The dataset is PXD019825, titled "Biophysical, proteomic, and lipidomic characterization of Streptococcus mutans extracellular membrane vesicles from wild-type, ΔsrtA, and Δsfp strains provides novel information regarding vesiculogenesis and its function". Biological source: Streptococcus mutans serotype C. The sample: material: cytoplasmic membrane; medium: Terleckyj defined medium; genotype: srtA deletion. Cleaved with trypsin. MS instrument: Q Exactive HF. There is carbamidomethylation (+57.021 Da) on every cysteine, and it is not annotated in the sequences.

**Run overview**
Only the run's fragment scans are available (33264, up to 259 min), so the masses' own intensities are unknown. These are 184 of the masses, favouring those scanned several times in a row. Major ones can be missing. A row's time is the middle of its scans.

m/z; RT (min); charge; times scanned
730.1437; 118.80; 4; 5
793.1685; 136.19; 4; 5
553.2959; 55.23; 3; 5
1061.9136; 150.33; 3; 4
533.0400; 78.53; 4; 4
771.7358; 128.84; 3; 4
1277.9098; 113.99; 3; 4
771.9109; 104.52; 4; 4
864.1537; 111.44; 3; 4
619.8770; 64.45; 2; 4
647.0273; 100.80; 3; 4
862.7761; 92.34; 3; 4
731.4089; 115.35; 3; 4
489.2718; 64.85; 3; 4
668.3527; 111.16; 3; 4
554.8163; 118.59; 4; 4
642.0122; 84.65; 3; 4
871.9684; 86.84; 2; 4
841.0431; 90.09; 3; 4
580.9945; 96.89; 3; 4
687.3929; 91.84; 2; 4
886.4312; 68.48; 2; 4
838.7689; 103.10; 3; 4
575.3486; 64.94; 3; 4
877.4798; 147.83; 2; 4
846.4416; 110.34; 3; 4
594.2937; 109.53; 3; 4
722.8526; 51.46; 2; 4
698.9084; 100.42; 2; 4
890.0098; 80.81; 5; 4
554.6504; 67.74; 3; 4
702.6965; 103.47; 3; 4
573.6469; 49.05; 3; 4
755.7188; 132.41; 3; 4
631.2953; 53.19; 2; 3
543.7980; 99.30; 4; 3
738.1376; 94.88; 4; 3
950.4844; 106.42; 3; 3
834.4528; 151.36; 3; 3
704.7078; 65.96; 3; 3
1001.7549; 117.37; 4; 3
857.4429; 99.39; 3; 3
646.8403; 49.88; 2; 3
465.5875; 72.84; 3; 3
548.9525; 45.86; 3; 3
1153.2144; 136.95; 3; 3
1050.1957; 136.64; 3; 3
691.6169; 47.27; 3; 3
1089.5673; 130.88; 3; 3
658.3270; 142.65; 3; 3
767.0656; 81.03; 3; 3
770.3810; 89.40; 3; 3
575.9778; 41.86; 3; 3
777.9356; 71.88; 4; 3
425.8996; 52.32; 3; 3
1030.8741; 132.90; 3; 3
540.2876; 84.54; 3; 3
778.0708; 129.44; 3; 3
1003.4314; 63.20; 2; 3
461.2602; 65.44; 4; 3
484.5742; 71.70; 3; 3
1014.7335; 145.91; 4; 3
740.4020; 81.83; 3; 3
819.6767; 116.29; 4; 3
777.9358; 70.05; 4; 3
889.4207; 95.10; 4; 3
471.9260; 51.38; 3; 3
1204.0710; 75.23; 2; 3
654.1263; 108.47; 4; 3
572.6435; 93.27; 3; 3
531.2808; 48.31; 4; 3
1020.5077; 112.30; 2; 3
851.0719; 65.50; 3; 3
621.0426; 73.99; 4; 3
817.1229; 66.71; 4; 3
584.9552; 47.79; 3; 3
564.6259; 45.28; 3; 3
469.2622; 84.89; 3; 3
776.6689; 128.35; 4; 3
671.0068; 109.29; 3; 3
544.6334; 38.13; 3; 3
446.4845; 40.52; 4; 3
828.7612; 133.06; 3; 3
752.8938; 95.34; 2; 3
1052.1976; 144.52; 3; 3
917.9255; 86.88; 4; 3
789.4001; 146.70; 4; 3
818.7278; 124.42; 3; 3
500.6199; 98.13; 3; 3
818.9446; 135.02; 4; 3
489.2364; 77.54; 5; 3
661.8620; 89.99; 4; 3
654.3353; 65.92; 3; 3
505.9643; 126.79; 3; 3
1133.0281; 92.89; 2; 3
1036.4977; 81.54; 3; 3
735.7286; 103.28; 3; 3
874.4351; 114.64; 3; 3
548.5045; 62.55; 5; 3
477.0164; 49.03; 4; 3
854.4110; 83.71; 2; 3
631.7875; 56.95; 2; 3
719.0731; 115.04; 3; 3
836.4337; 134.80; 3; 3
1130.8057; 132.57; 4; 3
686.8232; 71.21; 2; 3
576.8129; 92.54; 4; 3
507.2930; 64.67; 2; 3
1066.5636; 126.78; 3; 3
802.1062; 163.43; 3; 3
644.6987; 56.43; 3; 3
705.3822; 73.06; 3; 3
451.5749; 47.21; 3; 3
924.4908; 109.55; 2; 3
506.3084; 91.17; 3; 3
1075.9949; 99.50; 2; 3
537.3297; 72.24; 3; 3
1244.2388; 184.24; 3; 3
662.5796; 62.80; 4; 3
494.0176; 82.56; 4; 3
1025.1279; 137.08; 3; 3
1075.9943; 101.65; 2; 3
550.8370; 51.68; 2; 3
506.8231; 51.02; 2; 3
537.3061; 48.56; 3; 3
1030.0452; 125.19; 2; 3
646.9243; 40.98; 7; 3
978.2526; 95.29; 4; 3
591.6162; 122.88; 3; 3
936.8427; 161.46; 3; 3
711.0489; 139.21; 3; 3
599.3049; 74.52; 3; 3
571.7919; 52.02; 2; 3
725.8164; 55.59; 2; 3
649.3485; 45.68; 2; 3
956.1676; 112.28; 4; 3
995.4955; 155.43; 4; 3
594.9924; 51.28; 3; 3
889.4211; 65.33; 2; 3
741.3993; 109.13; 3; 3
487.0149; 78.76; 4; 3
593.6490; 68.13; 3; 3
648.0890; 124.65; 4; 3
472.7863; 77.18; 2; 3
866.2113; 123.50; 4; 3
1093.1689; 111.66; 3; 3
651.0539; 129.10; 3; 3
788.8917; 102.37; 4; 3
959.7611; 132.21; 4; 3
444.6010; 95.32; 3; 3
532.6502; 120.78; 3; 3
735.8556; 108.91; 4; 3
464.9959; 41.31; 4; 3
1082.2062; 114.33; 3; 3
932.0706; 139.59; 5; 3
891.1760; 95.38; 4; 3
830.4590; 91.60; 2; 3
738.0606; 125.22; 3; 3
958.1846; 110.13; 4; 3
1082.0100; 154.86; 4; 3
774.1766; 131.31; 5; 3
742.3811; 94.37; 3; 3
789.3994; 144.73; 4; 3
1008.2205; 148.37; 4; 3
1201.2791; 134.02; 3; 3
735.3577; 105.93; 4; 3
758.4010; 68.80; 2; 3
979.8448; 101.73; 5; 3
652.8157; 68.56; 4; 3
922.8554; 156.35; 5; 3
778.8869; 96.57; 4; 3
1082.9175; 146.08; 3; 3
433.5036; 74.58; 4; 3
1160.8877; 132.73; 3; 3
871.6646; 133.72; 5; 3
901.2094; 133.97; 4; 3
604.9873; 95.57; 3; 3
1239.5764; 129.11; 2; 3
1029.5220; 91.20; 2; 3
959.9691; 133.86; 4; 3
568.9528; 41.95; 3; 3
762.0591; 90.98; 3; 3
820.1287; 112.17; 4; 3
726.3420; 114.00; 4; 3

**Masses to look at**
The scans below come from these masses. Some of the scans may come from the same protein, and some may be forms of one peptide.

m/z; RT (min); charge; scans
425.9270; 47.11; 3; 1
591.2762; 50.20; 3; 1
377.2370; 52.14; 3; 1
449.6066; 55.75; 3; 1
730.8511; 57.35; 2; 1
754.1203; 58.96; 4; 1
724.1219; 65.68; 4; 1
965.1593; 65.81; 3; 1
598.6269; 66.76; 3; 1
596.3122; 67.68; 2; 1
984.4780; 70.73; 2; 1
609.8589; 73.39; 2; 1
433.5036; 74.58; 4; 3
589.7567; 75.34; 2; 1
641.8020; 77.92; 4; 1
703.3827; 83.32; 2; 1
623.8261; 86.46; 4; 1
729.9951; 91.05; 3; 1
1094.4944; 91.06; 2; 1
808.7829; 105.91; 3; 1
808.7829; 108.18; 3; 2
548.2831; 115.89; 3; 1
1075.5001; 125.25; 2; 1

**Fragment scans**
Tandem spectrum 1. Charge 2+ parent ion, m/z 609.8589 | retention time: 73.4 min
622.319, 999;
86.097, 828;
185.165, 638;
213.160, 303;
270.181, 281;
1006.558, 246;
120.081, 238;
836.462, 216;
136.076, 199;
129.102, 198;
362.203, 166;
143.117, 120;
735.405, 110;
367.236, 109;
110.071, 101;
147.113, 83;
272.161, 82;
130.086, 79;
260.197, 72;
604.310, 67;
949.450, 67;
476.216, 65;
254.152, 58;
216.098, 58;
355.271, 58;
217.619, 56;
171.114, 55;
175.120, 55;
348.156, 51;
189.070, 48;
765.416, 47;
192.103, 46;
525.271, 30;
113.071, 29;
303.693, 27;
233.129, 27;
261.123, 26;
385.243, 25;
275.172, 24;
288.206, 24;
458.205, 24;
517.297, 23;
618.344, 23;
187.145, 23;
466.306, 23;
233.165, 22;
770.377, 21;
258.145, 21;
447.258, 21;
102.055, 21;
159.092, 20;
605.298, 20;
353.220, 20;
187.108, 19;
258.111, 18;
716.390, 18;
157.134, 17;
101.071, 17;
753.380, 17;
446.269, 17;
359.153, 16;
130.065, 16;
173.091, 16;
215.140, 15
Peak assignments:
147.113,y1
275.172,y2
362.203,y3
525.271,y4
622.319,y5
735.405,y6
1006.558,y9
213.160,b2
270.181,b3
129.102,y1-H2O
130.086,y1-NH3
258.145,y2-NH3
604.310,y5-H2O
605.298,y5-NH3
466.306,b5-H2O
185.165,a2
143.117,int LG-CO
171.114,int LG
187.145,int IT-CO
215.140,int IT
216.098,int SQ
233.129,int PY-CO
254.152,int GIT-H2O
261.123,int PY
272.161,int GIT
348.156,int PYS
385.243,int LGIT
476.216,int PYSQ
86.097,imm L/I
101.071,imm Q
136.076,imm Y
Best match: VLGITIPYSQK [very high]
Source protein: DUF4230 domain-containing protein (IGS65_009365, A0AAX1K285)

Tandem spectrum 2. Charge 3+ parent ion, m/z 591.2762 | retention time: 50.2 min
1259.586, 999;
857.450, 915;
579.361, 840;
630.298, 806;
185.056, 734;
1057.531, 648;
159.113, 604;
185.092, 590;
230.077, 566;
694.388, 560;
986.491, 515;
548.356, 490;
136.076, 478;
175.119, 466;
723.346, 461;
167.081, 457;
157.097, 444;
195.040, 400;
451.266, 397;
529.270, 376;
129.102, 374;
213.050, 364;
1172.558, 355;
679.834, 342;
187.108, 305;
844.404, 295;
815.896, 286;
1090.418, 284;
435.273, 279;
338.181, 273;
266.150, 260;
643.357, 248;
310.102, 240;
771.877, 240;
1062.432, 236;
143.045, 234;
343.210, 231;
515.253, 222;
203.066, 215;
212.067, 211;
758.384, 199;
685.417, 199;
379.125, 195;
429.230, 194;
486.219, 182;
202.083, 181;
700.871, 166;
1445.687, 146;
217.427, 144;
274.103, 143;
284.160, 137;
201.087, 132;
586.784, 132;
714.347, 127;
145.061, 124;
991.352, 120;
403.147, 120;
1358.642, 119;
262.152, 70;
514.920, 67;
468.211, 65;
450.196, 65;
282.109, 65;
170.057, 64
Peak assignments:
175.119,y1
338.181,y2
451.266,y3
579.361,y4
694.388,y5
857.450,y6
429.230,y6++
986.491,y7
1057.531,y8
529.270,y8++
1172.558,y9
586.784,y9++
1259.586,y10
630.298,y10++
679.834,y11++
1445.687,y12
723.346,y12++
771.877,y13++
514.920,y13+++
230.077,b2
714.347,y12-H2O++
212.067,b2-H2O
213.050,b2-NH3
310.102,b3-NH3
202.083,a2
157.097,int PS-CO
159.113,int SV-CO
167.081,int PS-H2O
185.056,int SD-H2O
185.092,int PS
187.108,int SV
201.087,int AE
203.066,int SD
266.150,int PSV-H2O
274.103,int SDA
284.160,int PSV
403.147,int SDAE
486.219,int PSVSD
136.076,imm Y
Best match: DNPSVSDAEYDKLYR [very high]
Source protein: DNA ligase (ligA, Q8DT49)

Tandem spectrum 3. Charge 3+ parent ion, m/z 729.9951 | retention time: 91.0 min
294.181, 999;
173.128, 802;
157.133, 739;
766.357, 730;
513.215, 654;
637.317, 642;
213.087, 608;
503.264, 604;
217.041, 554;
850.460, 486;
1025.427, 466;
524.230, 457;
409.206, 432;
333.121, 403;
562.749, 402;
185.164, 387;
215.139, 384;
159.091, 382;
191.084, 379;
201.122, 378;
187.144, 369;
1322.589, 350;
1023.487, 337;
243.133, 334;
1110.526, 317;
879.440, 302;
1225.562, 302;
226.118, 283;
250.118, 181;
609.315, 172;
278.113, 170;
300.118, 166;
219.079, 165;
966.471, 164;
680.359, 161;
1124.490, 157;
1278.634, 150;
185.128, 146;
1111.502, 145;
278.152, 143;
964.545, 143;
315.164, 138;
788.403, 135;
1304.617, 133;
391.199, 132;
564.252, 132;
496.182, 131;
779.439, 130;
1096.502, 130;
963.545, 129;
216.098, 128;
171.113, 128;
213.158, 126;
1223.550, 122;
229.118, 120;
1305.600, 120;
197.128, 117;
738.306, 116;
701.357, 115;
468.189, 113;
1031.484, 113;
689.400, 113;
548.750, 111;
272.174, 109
Peak assignments:
294.181,y2
409.206,y3
524.230,y4
637.317,y5
766.357,y6
879.440,y7
966.471,y8
1023.487,y9
1110.526,y10
1225.562,y11
1322.589,y12
219.079,b2
333.121,b3
496.182,b4
738.306,b6
391.199,y3-H2O
191.084,a2
468.189,a4
300.118,int PDS
Best match: SMNYLEQPDSGSIEIDDFK [very high]
Source protein: Amino acid ABC transporter ATP-binding protein (IGS65_005605, A0AAX1K045)

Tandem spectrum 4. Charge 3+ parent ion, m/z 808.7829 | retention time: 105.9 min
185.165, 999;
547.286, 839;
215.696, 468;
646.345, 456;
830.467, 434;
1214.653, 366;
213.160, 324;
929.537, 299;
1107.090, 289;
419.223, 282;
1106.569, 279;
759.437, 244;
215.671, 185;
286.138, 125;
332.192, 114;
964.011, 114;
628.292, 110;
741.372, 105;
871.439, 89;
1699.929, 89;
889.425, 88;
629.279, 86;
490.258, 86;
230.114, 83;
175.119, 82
Peak assignments:
332.192,y4
419.223,y5
490.258,y6
547.286,y7
646.345,y8
759.437,y9
830.467,y10
929.537,y11
1214.653,y14
1699.929,y18
964.011,y20++
213.160,b2
185.165,a2
286.138,int LDG
Best match: VLDGLNLDIEKGEVVALVGASGAGK [very high]
Source protein: Amino acid ABC transporter ATP-binding protein (IGS65_005605, A0AAX1K045)

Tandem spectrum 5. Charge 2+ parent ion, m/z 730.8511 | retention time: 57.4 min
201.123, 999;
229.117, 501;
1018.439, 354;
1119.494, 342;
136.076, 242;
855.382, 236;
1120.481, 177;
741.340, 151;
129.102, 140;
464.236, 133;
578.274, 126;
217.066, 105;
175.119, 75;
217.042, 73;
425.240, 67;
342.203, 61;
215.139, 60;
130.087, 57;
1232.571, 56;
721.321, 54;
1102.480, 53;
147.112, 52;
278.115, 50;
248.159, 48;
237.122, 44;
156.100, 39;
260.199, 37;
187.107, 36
Peak assignments:
147.112,y1
248.159,y2
464.236,y4
578.274,y5
741.340,y6
855.382,y7
1018.439,y8
1119.494,y9
1232.571,y10
229.117,b2
342.203,b3
129.102,y1-H2O
130.087,y1-NH3
1102.480,y9-NH3
425.240,b4-H2O
201.123,a2
215.139,int LT
278.115,int YN
136.076,imm Y
Best match: DILTYNYNSETK [very high]
Source protein: Glucanase (SMU_1432c, Q8CVC4)

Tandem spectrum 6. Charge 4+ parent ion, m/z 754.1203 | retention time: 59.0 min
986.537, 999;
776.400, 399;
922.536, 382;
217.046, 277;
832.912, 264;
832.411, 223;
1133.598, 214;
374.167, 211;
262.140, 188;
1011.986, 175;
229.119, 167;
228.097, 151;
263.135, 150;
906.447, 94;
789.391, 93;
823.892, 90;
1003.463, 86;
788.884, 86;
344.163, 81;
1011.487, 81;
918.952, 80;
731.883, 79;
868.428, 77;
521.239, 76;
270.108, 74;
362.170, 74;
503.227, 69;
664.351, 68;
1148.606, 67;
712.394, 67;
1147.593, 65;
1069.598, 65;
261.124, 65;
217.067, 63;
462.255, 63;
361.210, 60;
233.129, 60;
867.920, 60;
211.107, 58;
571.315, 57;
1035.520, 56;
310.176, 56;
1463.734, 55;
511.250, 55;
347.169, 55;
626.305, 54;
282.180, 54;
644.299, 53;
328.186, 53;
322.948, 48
Peak assignments: none made
Best match: no peptide assigned

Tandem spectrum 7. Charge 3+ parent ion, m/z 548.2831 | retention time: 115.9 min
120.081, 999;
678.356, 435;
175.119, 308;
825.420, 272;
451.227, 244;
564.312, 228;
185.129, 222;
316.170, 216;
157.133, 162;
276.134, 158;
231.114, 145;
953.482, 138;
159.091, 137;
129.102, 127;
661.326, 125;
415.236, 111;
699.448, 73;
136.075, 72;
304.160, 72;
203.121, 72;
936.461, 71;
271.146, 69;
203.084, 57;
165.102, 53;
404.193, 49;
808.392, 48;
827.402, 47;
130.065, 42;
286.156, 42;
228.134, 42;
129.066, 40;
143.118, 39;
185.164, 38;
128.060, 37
Peak assignments:
175.119,y1
304.160,y2
451.227,y3
564.312,y4
678.356,y5
825.420,y6
953.482,y7
185.129,b2
316.170,b3
415.236,b4
661.326,y5-NH3
808.392,y6-NH3
936.461,y7-NH3
157.133,a2
203.084,int AM
203.121,int MV-CO
228.134,int NL
231.114,int MV
276.134,int FQ
404.193,int FQQ
120.081,imm F
Best match: LAMVFQQFNLFER [very high]
Source protein: Amino acid ABC transporter ATP-binding protein (IGS65_005605, A0AAX1K045)

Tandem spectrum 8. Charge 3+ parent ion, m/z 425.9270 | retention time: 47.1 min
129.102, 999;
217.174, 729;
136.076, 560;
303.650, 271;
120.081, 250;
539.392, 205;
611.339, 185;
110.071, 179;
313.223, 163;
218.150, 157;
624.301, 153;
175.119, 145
Peak assignments:
218.150,y2
624.301,y5
313.223,b3
539.392,b5
129.102,y1-H2O
303.650,y5-H2O++
136.076,imm Y
Best match: KAIIILNYEAK [high]
Source protein: DUF4230 domain-containing protein (IGS65_009365, A0AAX1K285)

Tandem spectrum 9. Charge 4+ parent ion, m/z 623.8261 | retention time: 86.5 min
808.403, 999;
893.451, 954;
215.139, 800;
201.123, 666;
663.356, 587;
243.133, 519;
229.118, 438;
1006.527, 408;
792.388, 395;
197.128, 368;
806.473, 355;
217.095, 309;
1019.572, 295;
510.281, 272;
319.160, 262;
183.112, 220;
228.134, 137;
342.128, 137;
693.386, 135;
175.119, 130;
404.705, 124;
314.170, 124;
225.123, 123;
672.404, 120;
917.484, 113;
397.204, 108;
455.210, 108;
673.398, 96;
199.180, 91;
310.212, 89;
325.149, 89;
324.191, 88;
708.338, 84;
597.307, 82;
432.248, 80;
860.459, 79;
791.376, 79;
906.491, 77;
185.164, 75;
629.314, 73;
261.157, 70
Peak assignments:
175.119,y1
510.281,y4
597.307,y5
808.403,y7
404.705,y7++
243.133,b2
791.376,y7-NH3
225.123,b2-H2O
324.191,b3-H2O
215.139,a2
342.128,int PED
455.210,int PEDI
Best match: ELVELEKEFPEDILPNSPTHR [high]
Source protein: DNA ligase (ligA, Q8DT49)

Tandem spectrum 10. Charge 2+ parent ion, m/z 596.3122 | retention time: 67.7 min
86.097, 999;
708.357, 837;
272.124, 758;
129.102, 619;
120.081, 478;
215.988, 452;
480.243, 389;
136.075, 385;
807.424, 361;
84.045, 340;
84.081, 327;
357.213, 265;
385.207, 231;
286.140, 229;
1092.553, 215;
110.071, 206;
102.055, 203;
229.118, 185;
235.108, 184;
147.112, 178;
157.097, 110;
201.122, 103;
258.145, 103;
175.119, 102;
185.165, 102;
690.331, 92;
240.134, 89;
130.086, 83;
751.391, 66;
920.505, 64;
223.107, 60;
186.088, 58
Peak assignments:
147.112,y1
480.243,y4
708.357,y6
807.424,y7
920.505,y8
1092.553,y10
157.097,b2
272.124,b3
385.207,b4
130.086,y1-NH3
258.145,y2-H2O
751.391,b8-H2O
129.102,a2
357.213,a4
201.122,int DL-CO
229.118,int DL
286.140,int GDL
84.045,imm E-H2O
84.081,imm K-NH3
86.097,imm L/I
102.055,imm E
120.081,imm F
Best match: VGDLVLDGFEK [high]
Source protein: DNA ligase (ligA, Q8DT49)

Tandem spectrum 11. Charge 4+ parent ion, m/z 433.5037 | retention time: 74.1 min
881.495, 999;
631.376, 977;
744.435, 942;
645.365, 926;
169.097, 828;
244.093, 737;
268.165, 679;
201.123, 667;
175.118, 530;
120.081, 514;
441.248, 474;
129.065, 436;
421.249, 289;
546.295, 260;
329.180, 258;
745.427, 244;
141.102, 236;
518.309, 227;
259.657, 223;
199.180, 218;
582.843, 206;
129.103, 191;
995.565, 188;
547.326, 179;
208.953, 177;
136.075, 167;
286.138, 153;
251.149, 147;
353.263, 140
Peak assignments:
175.118,y1
546.295,y4
645.365,y5
744.435,y6
881.495,y7
441.248,y7++
547.326,y9++
582.843,y10++
631.376,y11++
421.249,y11+++
129.065,b2
244.093,b3
141.102,int PA-CO
169.097,int PA
251.149,int LH
268.165,int PAV
286.138,int GDI
518.309,int PAVLH
Best match: AGDIIPAVLHVVENKR [very high]
Source protein: DNA ligase (ligA, Q8DT49)

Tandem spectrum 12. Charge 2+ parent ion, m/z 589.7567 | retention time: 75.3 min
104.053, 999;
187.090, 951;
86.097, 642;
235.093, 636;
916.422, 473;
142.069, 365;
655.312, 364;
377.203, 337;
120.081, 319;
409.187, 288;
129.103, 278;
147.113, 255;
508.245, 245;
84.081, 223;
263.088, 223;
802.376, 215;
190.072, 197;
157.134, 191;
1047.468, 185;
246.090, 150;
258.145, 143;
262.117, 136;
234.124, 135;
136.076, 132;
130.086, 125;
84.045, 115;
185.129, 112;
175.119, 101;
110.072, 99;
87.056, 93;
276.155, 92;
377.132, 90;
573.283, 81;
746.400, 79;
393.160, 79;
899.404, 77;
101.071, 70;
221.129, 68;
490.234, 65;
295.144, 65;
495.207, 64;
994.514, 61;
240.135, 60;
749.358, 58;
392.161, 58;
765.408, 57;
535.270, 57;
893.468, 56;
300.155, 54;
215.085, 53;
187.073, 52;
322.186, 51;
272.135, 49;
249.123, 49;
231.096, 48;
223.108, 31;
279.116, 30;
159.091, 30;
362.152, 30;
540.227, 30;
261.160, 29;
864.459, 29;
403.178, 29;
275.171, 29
Peak assignments:
147.113,y1
276.155,y2
377.203,y3
508.245,y4
655.312,y5
802.376,y6
916.422,y7
1047.468,y8
263.088,b2
377.132,b3
129.103,y1-H2O
130.086,y1-NH3
258.145,y2-H2O
490.234,y4-H2O
899.404,y7-NH3
235.093,a2
231.096,int TE
234.124,int NF-CO
246.090,int MN
262.117,int NF
279.116,int FM
295.144,int FF
393.160,int MNF
409.187,int NFF
540.227,int MNFF
84.045,imm E-H2O
84.081,imm K-NH3
87.056,imm N
104.053,imm M
120.081,imm F
Best match: MMNFFMTEK [very high]
Source protein: Glucanase (SMU_1432c, Q8CVC4)

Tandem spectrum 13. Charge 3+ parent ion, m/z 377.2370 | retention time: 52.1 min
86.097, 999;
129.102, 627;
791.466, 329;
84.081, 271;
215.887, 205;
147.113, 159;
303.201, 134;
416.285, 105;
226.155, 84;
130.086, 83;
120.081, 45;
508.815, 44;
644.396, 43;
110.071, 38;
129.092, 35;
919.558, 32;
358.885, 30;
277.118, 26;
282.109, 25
Peak assignments:
147.113,y1
303.201,y3
416.285,y4
644.396,y6
791.466,y7
919.558,y8
508.815,y9++
129.102,y1-H2O
130.086,y1-NH3
226.155,int PK
277.118,int FE
84.081,imm K-NH3
86.097,imm L/I
120.081,imm F
Best match: IPKFEVIGVK [very high]
Source protein: DUF4230 domain-containing protein (IGS65_009365, A0AAX1K285)

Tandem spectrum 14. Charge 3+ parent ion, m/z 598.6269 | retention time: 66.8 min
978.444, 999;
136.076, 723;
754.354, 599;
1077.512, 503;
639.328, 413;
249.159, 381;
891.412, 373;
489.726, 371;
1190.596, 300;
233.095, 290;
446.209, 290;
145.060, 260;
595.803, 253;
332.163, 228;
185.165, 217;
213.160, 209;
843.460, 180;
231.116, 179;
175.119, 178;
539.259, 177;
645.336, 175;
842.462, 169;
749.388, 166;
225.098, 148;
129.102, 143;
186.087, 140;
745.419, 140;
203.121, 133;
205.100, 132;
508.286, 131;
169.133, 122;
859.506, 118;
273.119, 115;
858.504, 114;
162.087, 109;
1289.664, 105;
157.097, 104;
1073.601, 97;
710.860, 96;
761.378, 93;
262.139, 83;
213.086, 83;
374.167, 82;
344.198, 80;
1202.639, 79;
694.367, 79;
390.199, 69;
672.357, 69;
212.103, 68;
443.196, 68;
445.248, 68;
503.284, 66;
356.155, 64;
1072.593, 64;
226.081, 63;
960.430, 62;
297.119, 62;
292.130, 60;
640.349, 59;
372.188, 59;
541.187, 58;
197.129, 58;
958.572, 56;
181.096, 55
Peak assignments:
175.119,y1
508.286,y4
639.328,y5
754.354,y6
891.412,y7
446.209,y7++
978.444,y8
489.726,y8++
1077.512,y9
539.259,y9++
1190.596,y10
595.803,y10++
1289.664,y11
645.336,y11++
710.860,y12++
761.378,y13++
145.060,b2
273.119,b3
374.167,b4
960.430,y8-H2O
356.155,b4-H2O
185.165,int VL-CO
186.087,int GQ
203.121,int MV-CO
205.100,int TM-CO
213.160,int VL
225.098,int SH
231.116,int MV
233.095,int TM
332.163,int TMV
344.198,int MVL
445.248,int TMVL
Best match: SGQTMVLVSHDMSFVR [very high]
Source protein: Amino acid ABC transporter ATP-binding protein (IGS65_005605, A0AAX1K045)

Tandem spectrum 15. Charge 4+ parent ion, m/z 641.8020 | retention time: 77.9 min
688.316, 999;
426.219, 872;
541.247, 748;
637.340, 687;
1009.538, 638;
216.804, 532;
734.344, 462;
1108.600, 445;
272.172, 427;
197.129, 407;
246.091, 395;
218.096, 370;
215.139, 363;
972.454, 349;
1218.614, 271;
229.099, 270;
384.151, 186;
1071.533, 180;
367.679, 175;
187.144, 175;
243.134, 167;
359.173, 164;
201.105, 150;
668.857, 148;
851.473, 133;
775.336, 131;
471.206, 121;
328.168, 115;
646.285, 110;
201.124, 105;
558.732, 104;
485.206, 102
Peak assignments:
426.219,y4
541.247,y5
688.316,y6
972.454,y9
1071.533,y10
1218.614,y11
215.139,b2
197.129,b2-H2O
187.144,a2
384.151,int PNGD
646.285,int PNGDVY
Best match: LTYPNGDVYEGHFVNGIFN[Deamidated]GHGR [high]
Source protein: MORN repeat protein (IGS65_007980, A0AAX1K1H2)

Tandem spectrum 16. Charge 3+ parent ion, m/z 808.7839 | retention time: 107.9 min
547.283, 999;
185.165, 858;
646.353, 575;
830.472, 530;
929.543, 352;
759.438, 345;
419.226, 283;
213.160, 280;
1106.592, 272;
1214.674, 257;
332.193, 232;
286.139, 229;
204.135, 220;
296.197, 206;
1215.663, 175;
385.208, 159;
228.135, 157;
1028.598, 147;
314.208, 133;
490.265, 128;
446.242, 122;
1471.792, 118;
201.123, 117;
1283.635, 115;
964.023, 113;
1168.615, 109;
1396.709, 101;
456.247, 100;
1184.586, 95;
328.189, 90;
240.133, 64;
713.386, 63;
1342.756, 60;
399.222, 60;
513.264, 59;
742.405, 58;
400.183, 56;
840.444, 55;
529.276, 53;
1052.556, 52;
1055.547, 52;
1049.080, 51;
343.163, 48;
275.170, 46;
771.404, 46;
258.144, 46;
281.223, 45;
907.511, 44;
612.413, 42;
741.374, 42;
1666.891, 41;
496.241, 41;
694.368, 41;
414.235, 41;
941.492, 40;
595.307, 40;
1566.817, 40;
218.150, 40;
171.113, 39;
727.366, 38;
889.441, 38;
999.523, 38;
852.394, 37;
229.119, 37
Same precursor as scan 4, but 2 min later. The peaks in common include scan 4's y6, y7, y8, y9, y10, y11, y14 and y20++.
Peak assignments:
204.135,y2
275.170,y3
332.193,y4
419.226,y5
490.265,y6
547.283,y7
646.353,y8
759.438,y9
830.472,y10
929.543,y11
1028.598,y12
1214.674,y14
1342.756,y15
1471.792,y16
964.023,y20++
1049.080,y22++
1106.592,y23++
213.160,b2
328.189,b3
385.208,b4
840.444,b8
258.144,y3-NH3
529.276,y7-H2O
742.405,y9-NH3
595.307,b6-NH3
185.165,a2
171.113,int GL
201.123,int LD-CO
228.135,int LN
229.119,int LD
286.139,int LDG
343.163,int NLD
399.222,int LDGL
400.183,int DGLN
414.235,int KGEV
456.247,int LNLD
Best match: VLDGLNLDIEKGEVVALVGASGAGK [very high]
Source protein: Amino acid ABC transporter ATP-binding protein (IGS65_005605, A0AAX1K045)

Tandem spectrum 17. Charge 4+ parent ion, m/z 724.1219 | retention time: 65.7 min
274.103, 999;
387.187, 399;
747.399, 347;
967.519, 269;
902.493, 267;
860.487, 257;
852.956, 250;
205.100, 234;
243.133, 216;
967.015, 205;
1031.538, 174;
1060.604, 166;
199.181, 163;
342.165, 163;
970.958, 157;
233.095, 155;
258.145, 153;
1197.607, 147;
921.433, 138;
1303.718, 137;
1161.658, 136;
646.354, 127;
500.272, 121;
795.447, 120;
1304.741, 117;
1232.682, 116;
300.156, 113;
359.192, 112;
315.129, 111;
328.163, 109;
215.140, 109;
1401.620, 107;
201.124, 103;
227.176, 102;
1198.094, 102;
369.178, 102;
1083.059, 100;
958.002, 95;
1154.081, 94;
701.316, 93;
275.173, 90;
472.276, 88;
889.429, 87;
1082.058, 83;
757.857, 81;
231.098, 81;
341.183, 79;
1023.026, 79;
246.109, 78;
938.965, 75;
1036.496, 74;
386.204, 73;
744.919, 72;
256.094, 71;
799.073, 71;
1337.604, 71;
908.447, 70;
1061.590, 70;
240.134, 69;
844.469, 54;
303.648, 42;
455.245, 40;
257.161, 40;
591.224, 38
Peak assignments:
275.173,y2
646.354,y5
747.399,y6
860.487,y7
1060.604,y9
1161.658,y10
1232.682,y11
1303.718,y12
744.919,y14++
795.447,y15++
852.956,y16++
902.493,y17++
967.015,y18++
1031.538,y19++
1082.058,y20++
1154.081,y22++
1197.607,y23++
274.103,b3
387.187,b4
500.272,b5
257.161,y2-H2O
258.145,y2-NH3
386.204,y3-H2O
958.002,y18-H2O++
1023.026,y19-NH3++
256.094,b3-H2O
369.178,b4-H2O
908.447,b19-H2O++
246.109,a3
359.192,a4
472.276,a5
199.181,int LL-CO
201.124,int LS
215.140,int LT
227.176,int LL
231.098,int TE
243.133,int EL
300.156,int GEL
967.519,y18++ M+1
Best match: SGELLSGSTEEVDTGKAATSLLTNKEQK [very high]
Source protein: DUF4230 domain-containing protein (IGS65_009365, A0AAX1K285)

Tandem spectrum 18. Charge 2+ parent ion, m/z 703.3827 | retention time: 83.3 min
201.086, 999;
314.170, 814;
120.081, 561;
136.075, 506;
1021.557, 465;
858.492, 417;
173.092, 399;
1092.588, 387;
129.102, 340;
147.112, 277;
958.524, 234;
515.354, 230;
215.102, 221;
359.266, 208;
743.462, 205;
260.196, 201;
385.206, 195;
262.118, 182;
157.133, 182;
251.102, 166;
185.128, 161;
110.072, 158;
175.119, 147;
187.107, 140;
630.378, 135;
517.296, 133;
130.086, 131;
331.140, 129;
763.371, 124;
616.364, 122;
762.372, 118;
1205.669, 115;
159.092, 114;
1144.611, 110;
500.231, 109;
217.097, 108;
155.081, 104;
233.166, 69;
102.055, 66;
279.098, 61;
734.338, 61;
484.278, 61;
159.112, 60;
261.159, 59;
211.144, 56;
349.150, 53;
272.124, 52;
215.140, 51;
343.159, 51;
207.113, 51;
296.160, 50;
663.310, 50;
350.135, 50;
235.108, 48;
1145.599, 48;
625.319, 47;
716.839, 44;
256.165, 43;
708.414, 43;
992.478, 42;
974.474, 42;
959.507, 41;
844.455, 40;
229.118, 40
Peak assignments:
147.112,y1
260.196,y2
359.266,y3
515.354,y5
630.378,y6
743.462,y7
858.492,y8
1021.557,y9
1092.588,y10
1205.669,y11
201.086,b2
314.170,b3
385.206,b4
129.102,y1-H2O
130.086,y1-NH3
296.160,b3-H2O
173.092,a2
157.133,int LA-CO
185.128,int LA
207.113,int AY-CO
229.118,int DI
235.108,int AY
251.102,int YD-CO
256.165,int GVV
272.124,int DGV
279.098,int YD
350.135,int AYD
102.055,imm E
136.075,imm Y
Best match: AELAYDIDGVVIK [very high]
Source protein: DNA ligase (ligA, Q8DT49)

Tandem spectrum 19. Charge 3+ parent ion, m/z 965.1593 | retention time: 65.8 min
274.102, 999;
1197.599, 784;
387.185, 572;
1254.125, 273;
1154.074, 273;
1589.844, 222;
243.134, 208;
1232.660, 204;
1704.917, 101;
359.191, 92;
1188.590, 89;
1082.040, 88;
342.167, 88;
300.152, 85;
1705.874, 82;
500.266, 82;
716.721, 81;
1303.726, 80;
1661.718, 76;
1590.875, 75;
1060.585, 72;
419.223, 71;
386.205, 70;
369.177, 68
Same neutral mass as scan 17, at another charge and at about the same time. Recurring here: that scan's b4, b5, y9, y11, y12, y20++, y22++ and y23++.
Peak assignments:
1060.585,y9
1232.660,y11
1303.726,y12
1589.844,y15
1704.917,y16
1082.040,y20++
1154.074,y22++
1197.599,y23++
1254.125,y24++
274.102,b3
387.185,b4
500.266,b5
386.205,y3-H2O
1188.590,y23-H2O++
369.177,b4-H2O
359.191,a4
243.134,int EL
300.152,int GEL
Best match: SGELLSGSTEEVDTGKAATSLLTNKEQK [high]
Source protein: DUF4230 domain-containing protein (IGS65_009365, A0AAX1K285)

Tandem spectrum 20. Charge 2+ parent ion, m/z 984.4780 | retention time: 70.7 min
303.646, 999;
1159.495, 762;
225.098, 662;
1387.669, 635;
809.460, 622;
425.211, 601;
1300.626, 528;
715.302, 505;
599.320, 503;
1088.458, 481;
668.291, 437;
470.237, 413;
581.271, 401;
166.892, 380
Peak assignments:
599.320,y5
809.460,y7
1300.626,y12
1387.669,y13
581.271,b5
668.291,b6
1088.458,b10
1159.495,b11
225.098,int SH
Best match: LDSHQSASFDAPIFYAAK [high]
Source protein: Glucanase (SMU_1432c, Q8CVC4)

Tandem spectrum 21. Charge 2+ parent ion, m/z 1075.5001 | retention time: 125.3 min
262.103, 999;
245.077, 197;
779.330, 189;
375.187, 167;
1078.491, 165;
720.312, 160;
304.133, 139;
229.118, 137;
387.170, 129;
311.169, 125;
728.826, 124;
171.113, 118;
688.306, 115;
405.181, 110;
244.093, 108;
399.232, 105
Peak assignments:
262.103,y2
375.187,y3
171.113,b2
244.093,y2-H2O
245.077,y2-NH3
229.118,int LD
304.133,int TMA
405.181,int TTMA
Best match: GLSSTNYYDSALTTMAVLDQ [low]
Source protein: Glucanase (SMU_1432c, Q8CVC4), if the peptide is right

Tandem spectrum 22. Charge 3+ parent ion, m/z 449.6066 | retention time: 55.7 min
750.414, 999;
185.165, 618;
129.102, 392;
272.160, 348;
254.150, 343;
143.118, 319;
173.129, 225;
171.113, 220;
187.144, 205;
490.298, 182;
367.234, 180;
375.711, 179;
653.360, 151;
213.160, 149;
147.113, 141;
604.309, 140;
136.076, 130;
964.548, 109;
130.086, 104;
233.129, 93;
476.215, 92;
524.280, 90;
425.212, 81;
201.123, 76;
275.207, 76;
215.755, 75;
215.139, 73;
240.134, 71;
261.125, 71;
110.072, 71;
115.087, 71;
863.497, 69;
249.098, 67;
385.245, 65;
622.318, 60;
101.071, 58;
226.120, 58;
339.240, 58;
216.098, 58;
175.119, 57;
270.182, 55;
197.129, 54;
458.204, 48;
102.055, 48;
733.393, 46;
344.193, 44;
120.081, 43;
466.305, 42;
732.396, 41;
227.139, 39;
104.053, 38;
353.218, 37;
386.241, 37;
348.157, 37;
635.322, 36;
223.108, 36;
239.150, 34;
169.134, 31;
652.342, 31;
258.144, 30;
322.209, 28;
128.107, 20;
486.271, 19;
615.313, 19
Against scan 1, the neutral mass is about 128.09 Da heavier. Shared peaks include that scan's b2, b3 and y1. Shifted by that mass: that scan's y3 to 490.298 (y4 here), y4 to 653.360 (y5 here), y5 to 750.414 (y6 here), y6 to 863.497 (y7 here).
Peak assignments:
147.113,y1
275.207,y2
490.298,y4
653.360,y5
750.414,y6
375.711,y6++
863.497,y7
964.548,y8
213.160,b2
270.182,b3
129.102,y1-H2O
130.086,y1-NH3
386.241,y3-NH3
732.396,y6-H2O
733.393,y6-NH3
466.305,b5-H2O
185.165,a2
143.118,int LG-CO
171.113,int LG
187.144,int IT-CO
197.129,int IT-H2O
215.139,int IT
216.098,int SQ
233.129,int PY-CO
254.150,int GIT-H2O
261.125,int PY
272.160,int GIT
344.193,int SQK
348.157,int PYS
385.245,int LGIT
476.215,int PYSQ
604.309,int PYSQK
101.071,imm Q
136.076,imm Y
Best match: VLGITIPYSQKK [very high]
Source protein: DUF4230 domain-containing protein (IGS65_009365, A0AAX1K285)

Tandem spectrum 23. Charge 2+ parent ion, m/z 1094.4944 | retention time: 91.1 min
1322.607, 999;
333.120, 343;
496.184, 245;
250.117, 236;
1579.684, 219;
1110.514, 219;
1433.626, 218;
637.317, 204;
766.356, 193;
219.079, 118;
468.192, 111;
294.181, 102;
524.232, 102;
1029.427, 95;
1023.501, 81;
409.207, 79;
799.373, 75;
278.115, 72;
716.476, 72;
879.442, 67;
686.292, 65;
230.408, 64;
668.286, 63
Same neutral mass as scan 3, in a different charge state and at about the same time. Recurring here: scan 3's y3, y4, y5, y6, y7, y9, y10 and y12.
Peak assignments:
294.181,y2
409.207,y3
524.232,y4
637.317,y5
766.356,y6
879.442,y7
1023.501,y9
1110.514,y10
1322.607,y12
1579.684,y14
219.079,b2
333.120,b3
496.184,b4
1433.626,y13-NH3
468.192,a4
Best match: SMNYLEQPDSGSIEIDDFK [very high]
Source protein: Amino acid ABC transporter ATP-binding protein (IGS65_005605, A0AAX1K045)

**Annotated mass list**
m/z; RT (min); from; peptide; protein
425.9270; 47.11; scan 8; KAIIILNYEAK; DUF4230 domain-containing protein (A0AAX1K285)
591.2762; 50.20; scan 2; DNPSVSDAEYDKLYR; ligA
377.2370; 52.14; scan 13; IPKFEVIGVK; DUF4230 domain-containing protein (A0AAX1K285)
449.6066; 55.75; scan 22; VLGITIPYSQKK; DUF4230 domain-containing protein (A0AAX1K285)
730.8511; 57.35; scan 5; DILTYNYNSETK; Glucanase (Q8CVC4)
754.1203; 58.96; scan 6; unassigned; -
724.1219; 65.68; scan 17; SGELLSGSTEEVDTGKAATSLLTNKEQK; DUF4230 domain-containing protein (A0AAX1K285)
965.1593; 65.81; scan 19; SGELLSGSTEEVDTGKAATSLLTNKEQK; DUF4230 domain-containing protein (A0AAX1K285)
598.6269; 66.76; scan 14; SGQTMVLVSHDMSFVR; Amino acid ABC transporter ATP-binding protein (A0AAX1K045)
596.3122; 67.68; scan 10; VGDLVLDGFEK; ligA
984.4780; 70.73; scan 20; LDSHQSASFDAPIFYAAK; Glucanase (Q8CVC4)
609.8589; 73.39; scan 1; VLGITIPYSQK; DUF4230 domain-containing protein (A0AAX1K285)
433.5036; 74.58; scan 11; AGDIIPAVLHVVENKR; ligA
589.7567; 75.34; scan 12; MMNFFMTEK; Glucanase (Q8CVC4)
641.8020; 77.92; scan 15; LTYPNGDVYEGHFVNGIFN[Deamidated]GHGR; MORN repeat protein (A0AAX1K1H2)
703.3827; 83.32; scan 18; AELAYDIDGVVIK; ligA
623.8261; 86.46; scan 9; ELVELEKEFPEDILPNSPTHR; ligA
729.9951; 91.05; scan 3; SMNYLEQPDSGSIEIDDFK; Amino acid ABC transporter ATP-binding protein (A0AAX1K045)
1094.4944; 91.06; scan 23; SMNYLEQPDSGSIEIDDFK; Amino acid ABC transporter ATP-binding protein (A0AAX1K045)
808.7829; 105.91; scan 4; VLDGLNLDIEKGEVVALVGASGAGK; Amino acid ABC transporter ATP-binding protein (A0AAX1K045)
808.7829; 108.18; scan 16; VLDGLNLDIEKGEVVALVGASGAGK; Amino acid ABC transporter ATP-binding protein (A0AAX1K045)
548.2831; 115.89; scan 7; LAMVFQQFNLFER; Amino acid ABC transporter ATP-binding protein (A0AAX1K045)
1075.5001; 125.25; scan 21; GLSSTNYYDSALTTMAVLDQ (uncertain); Glucanase (Q8CVC4), if the peptide is right

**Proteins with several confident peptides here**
- Scans 1, 8, 13, 17, 19 and 22: 5 peptides of DUF4230 domain-containing protein (IGS65_009365, A0AAX1K285). These scans cover residues 77-98, 119-128 and 141-168 of its 205 residues.
- Scans 2, 9, 10, 11 and 18: 5 peptides of DNA ligase (ligA, Q8DT49). These scans cover residues 23-69, 266-278 and 368-383 of its 652 residues.
- Scans 3, 4, 7, 14, 16 and 23: 4 peptides of Amino acid ABC transporter ATP-binding protein (IGS65_005605, A0AAX1K045). These scans cover residues 16-40, 46-64, 82-94 and 188-203 of its 247 residues.
- Scans 5, 12 and 20: 3 peptides of Glucanase (SMU_1432c, Q8CVC4). These scans cover residues 90-101, 218-226 and 239-256 of its 295 residues. Scan 21 may belong here too.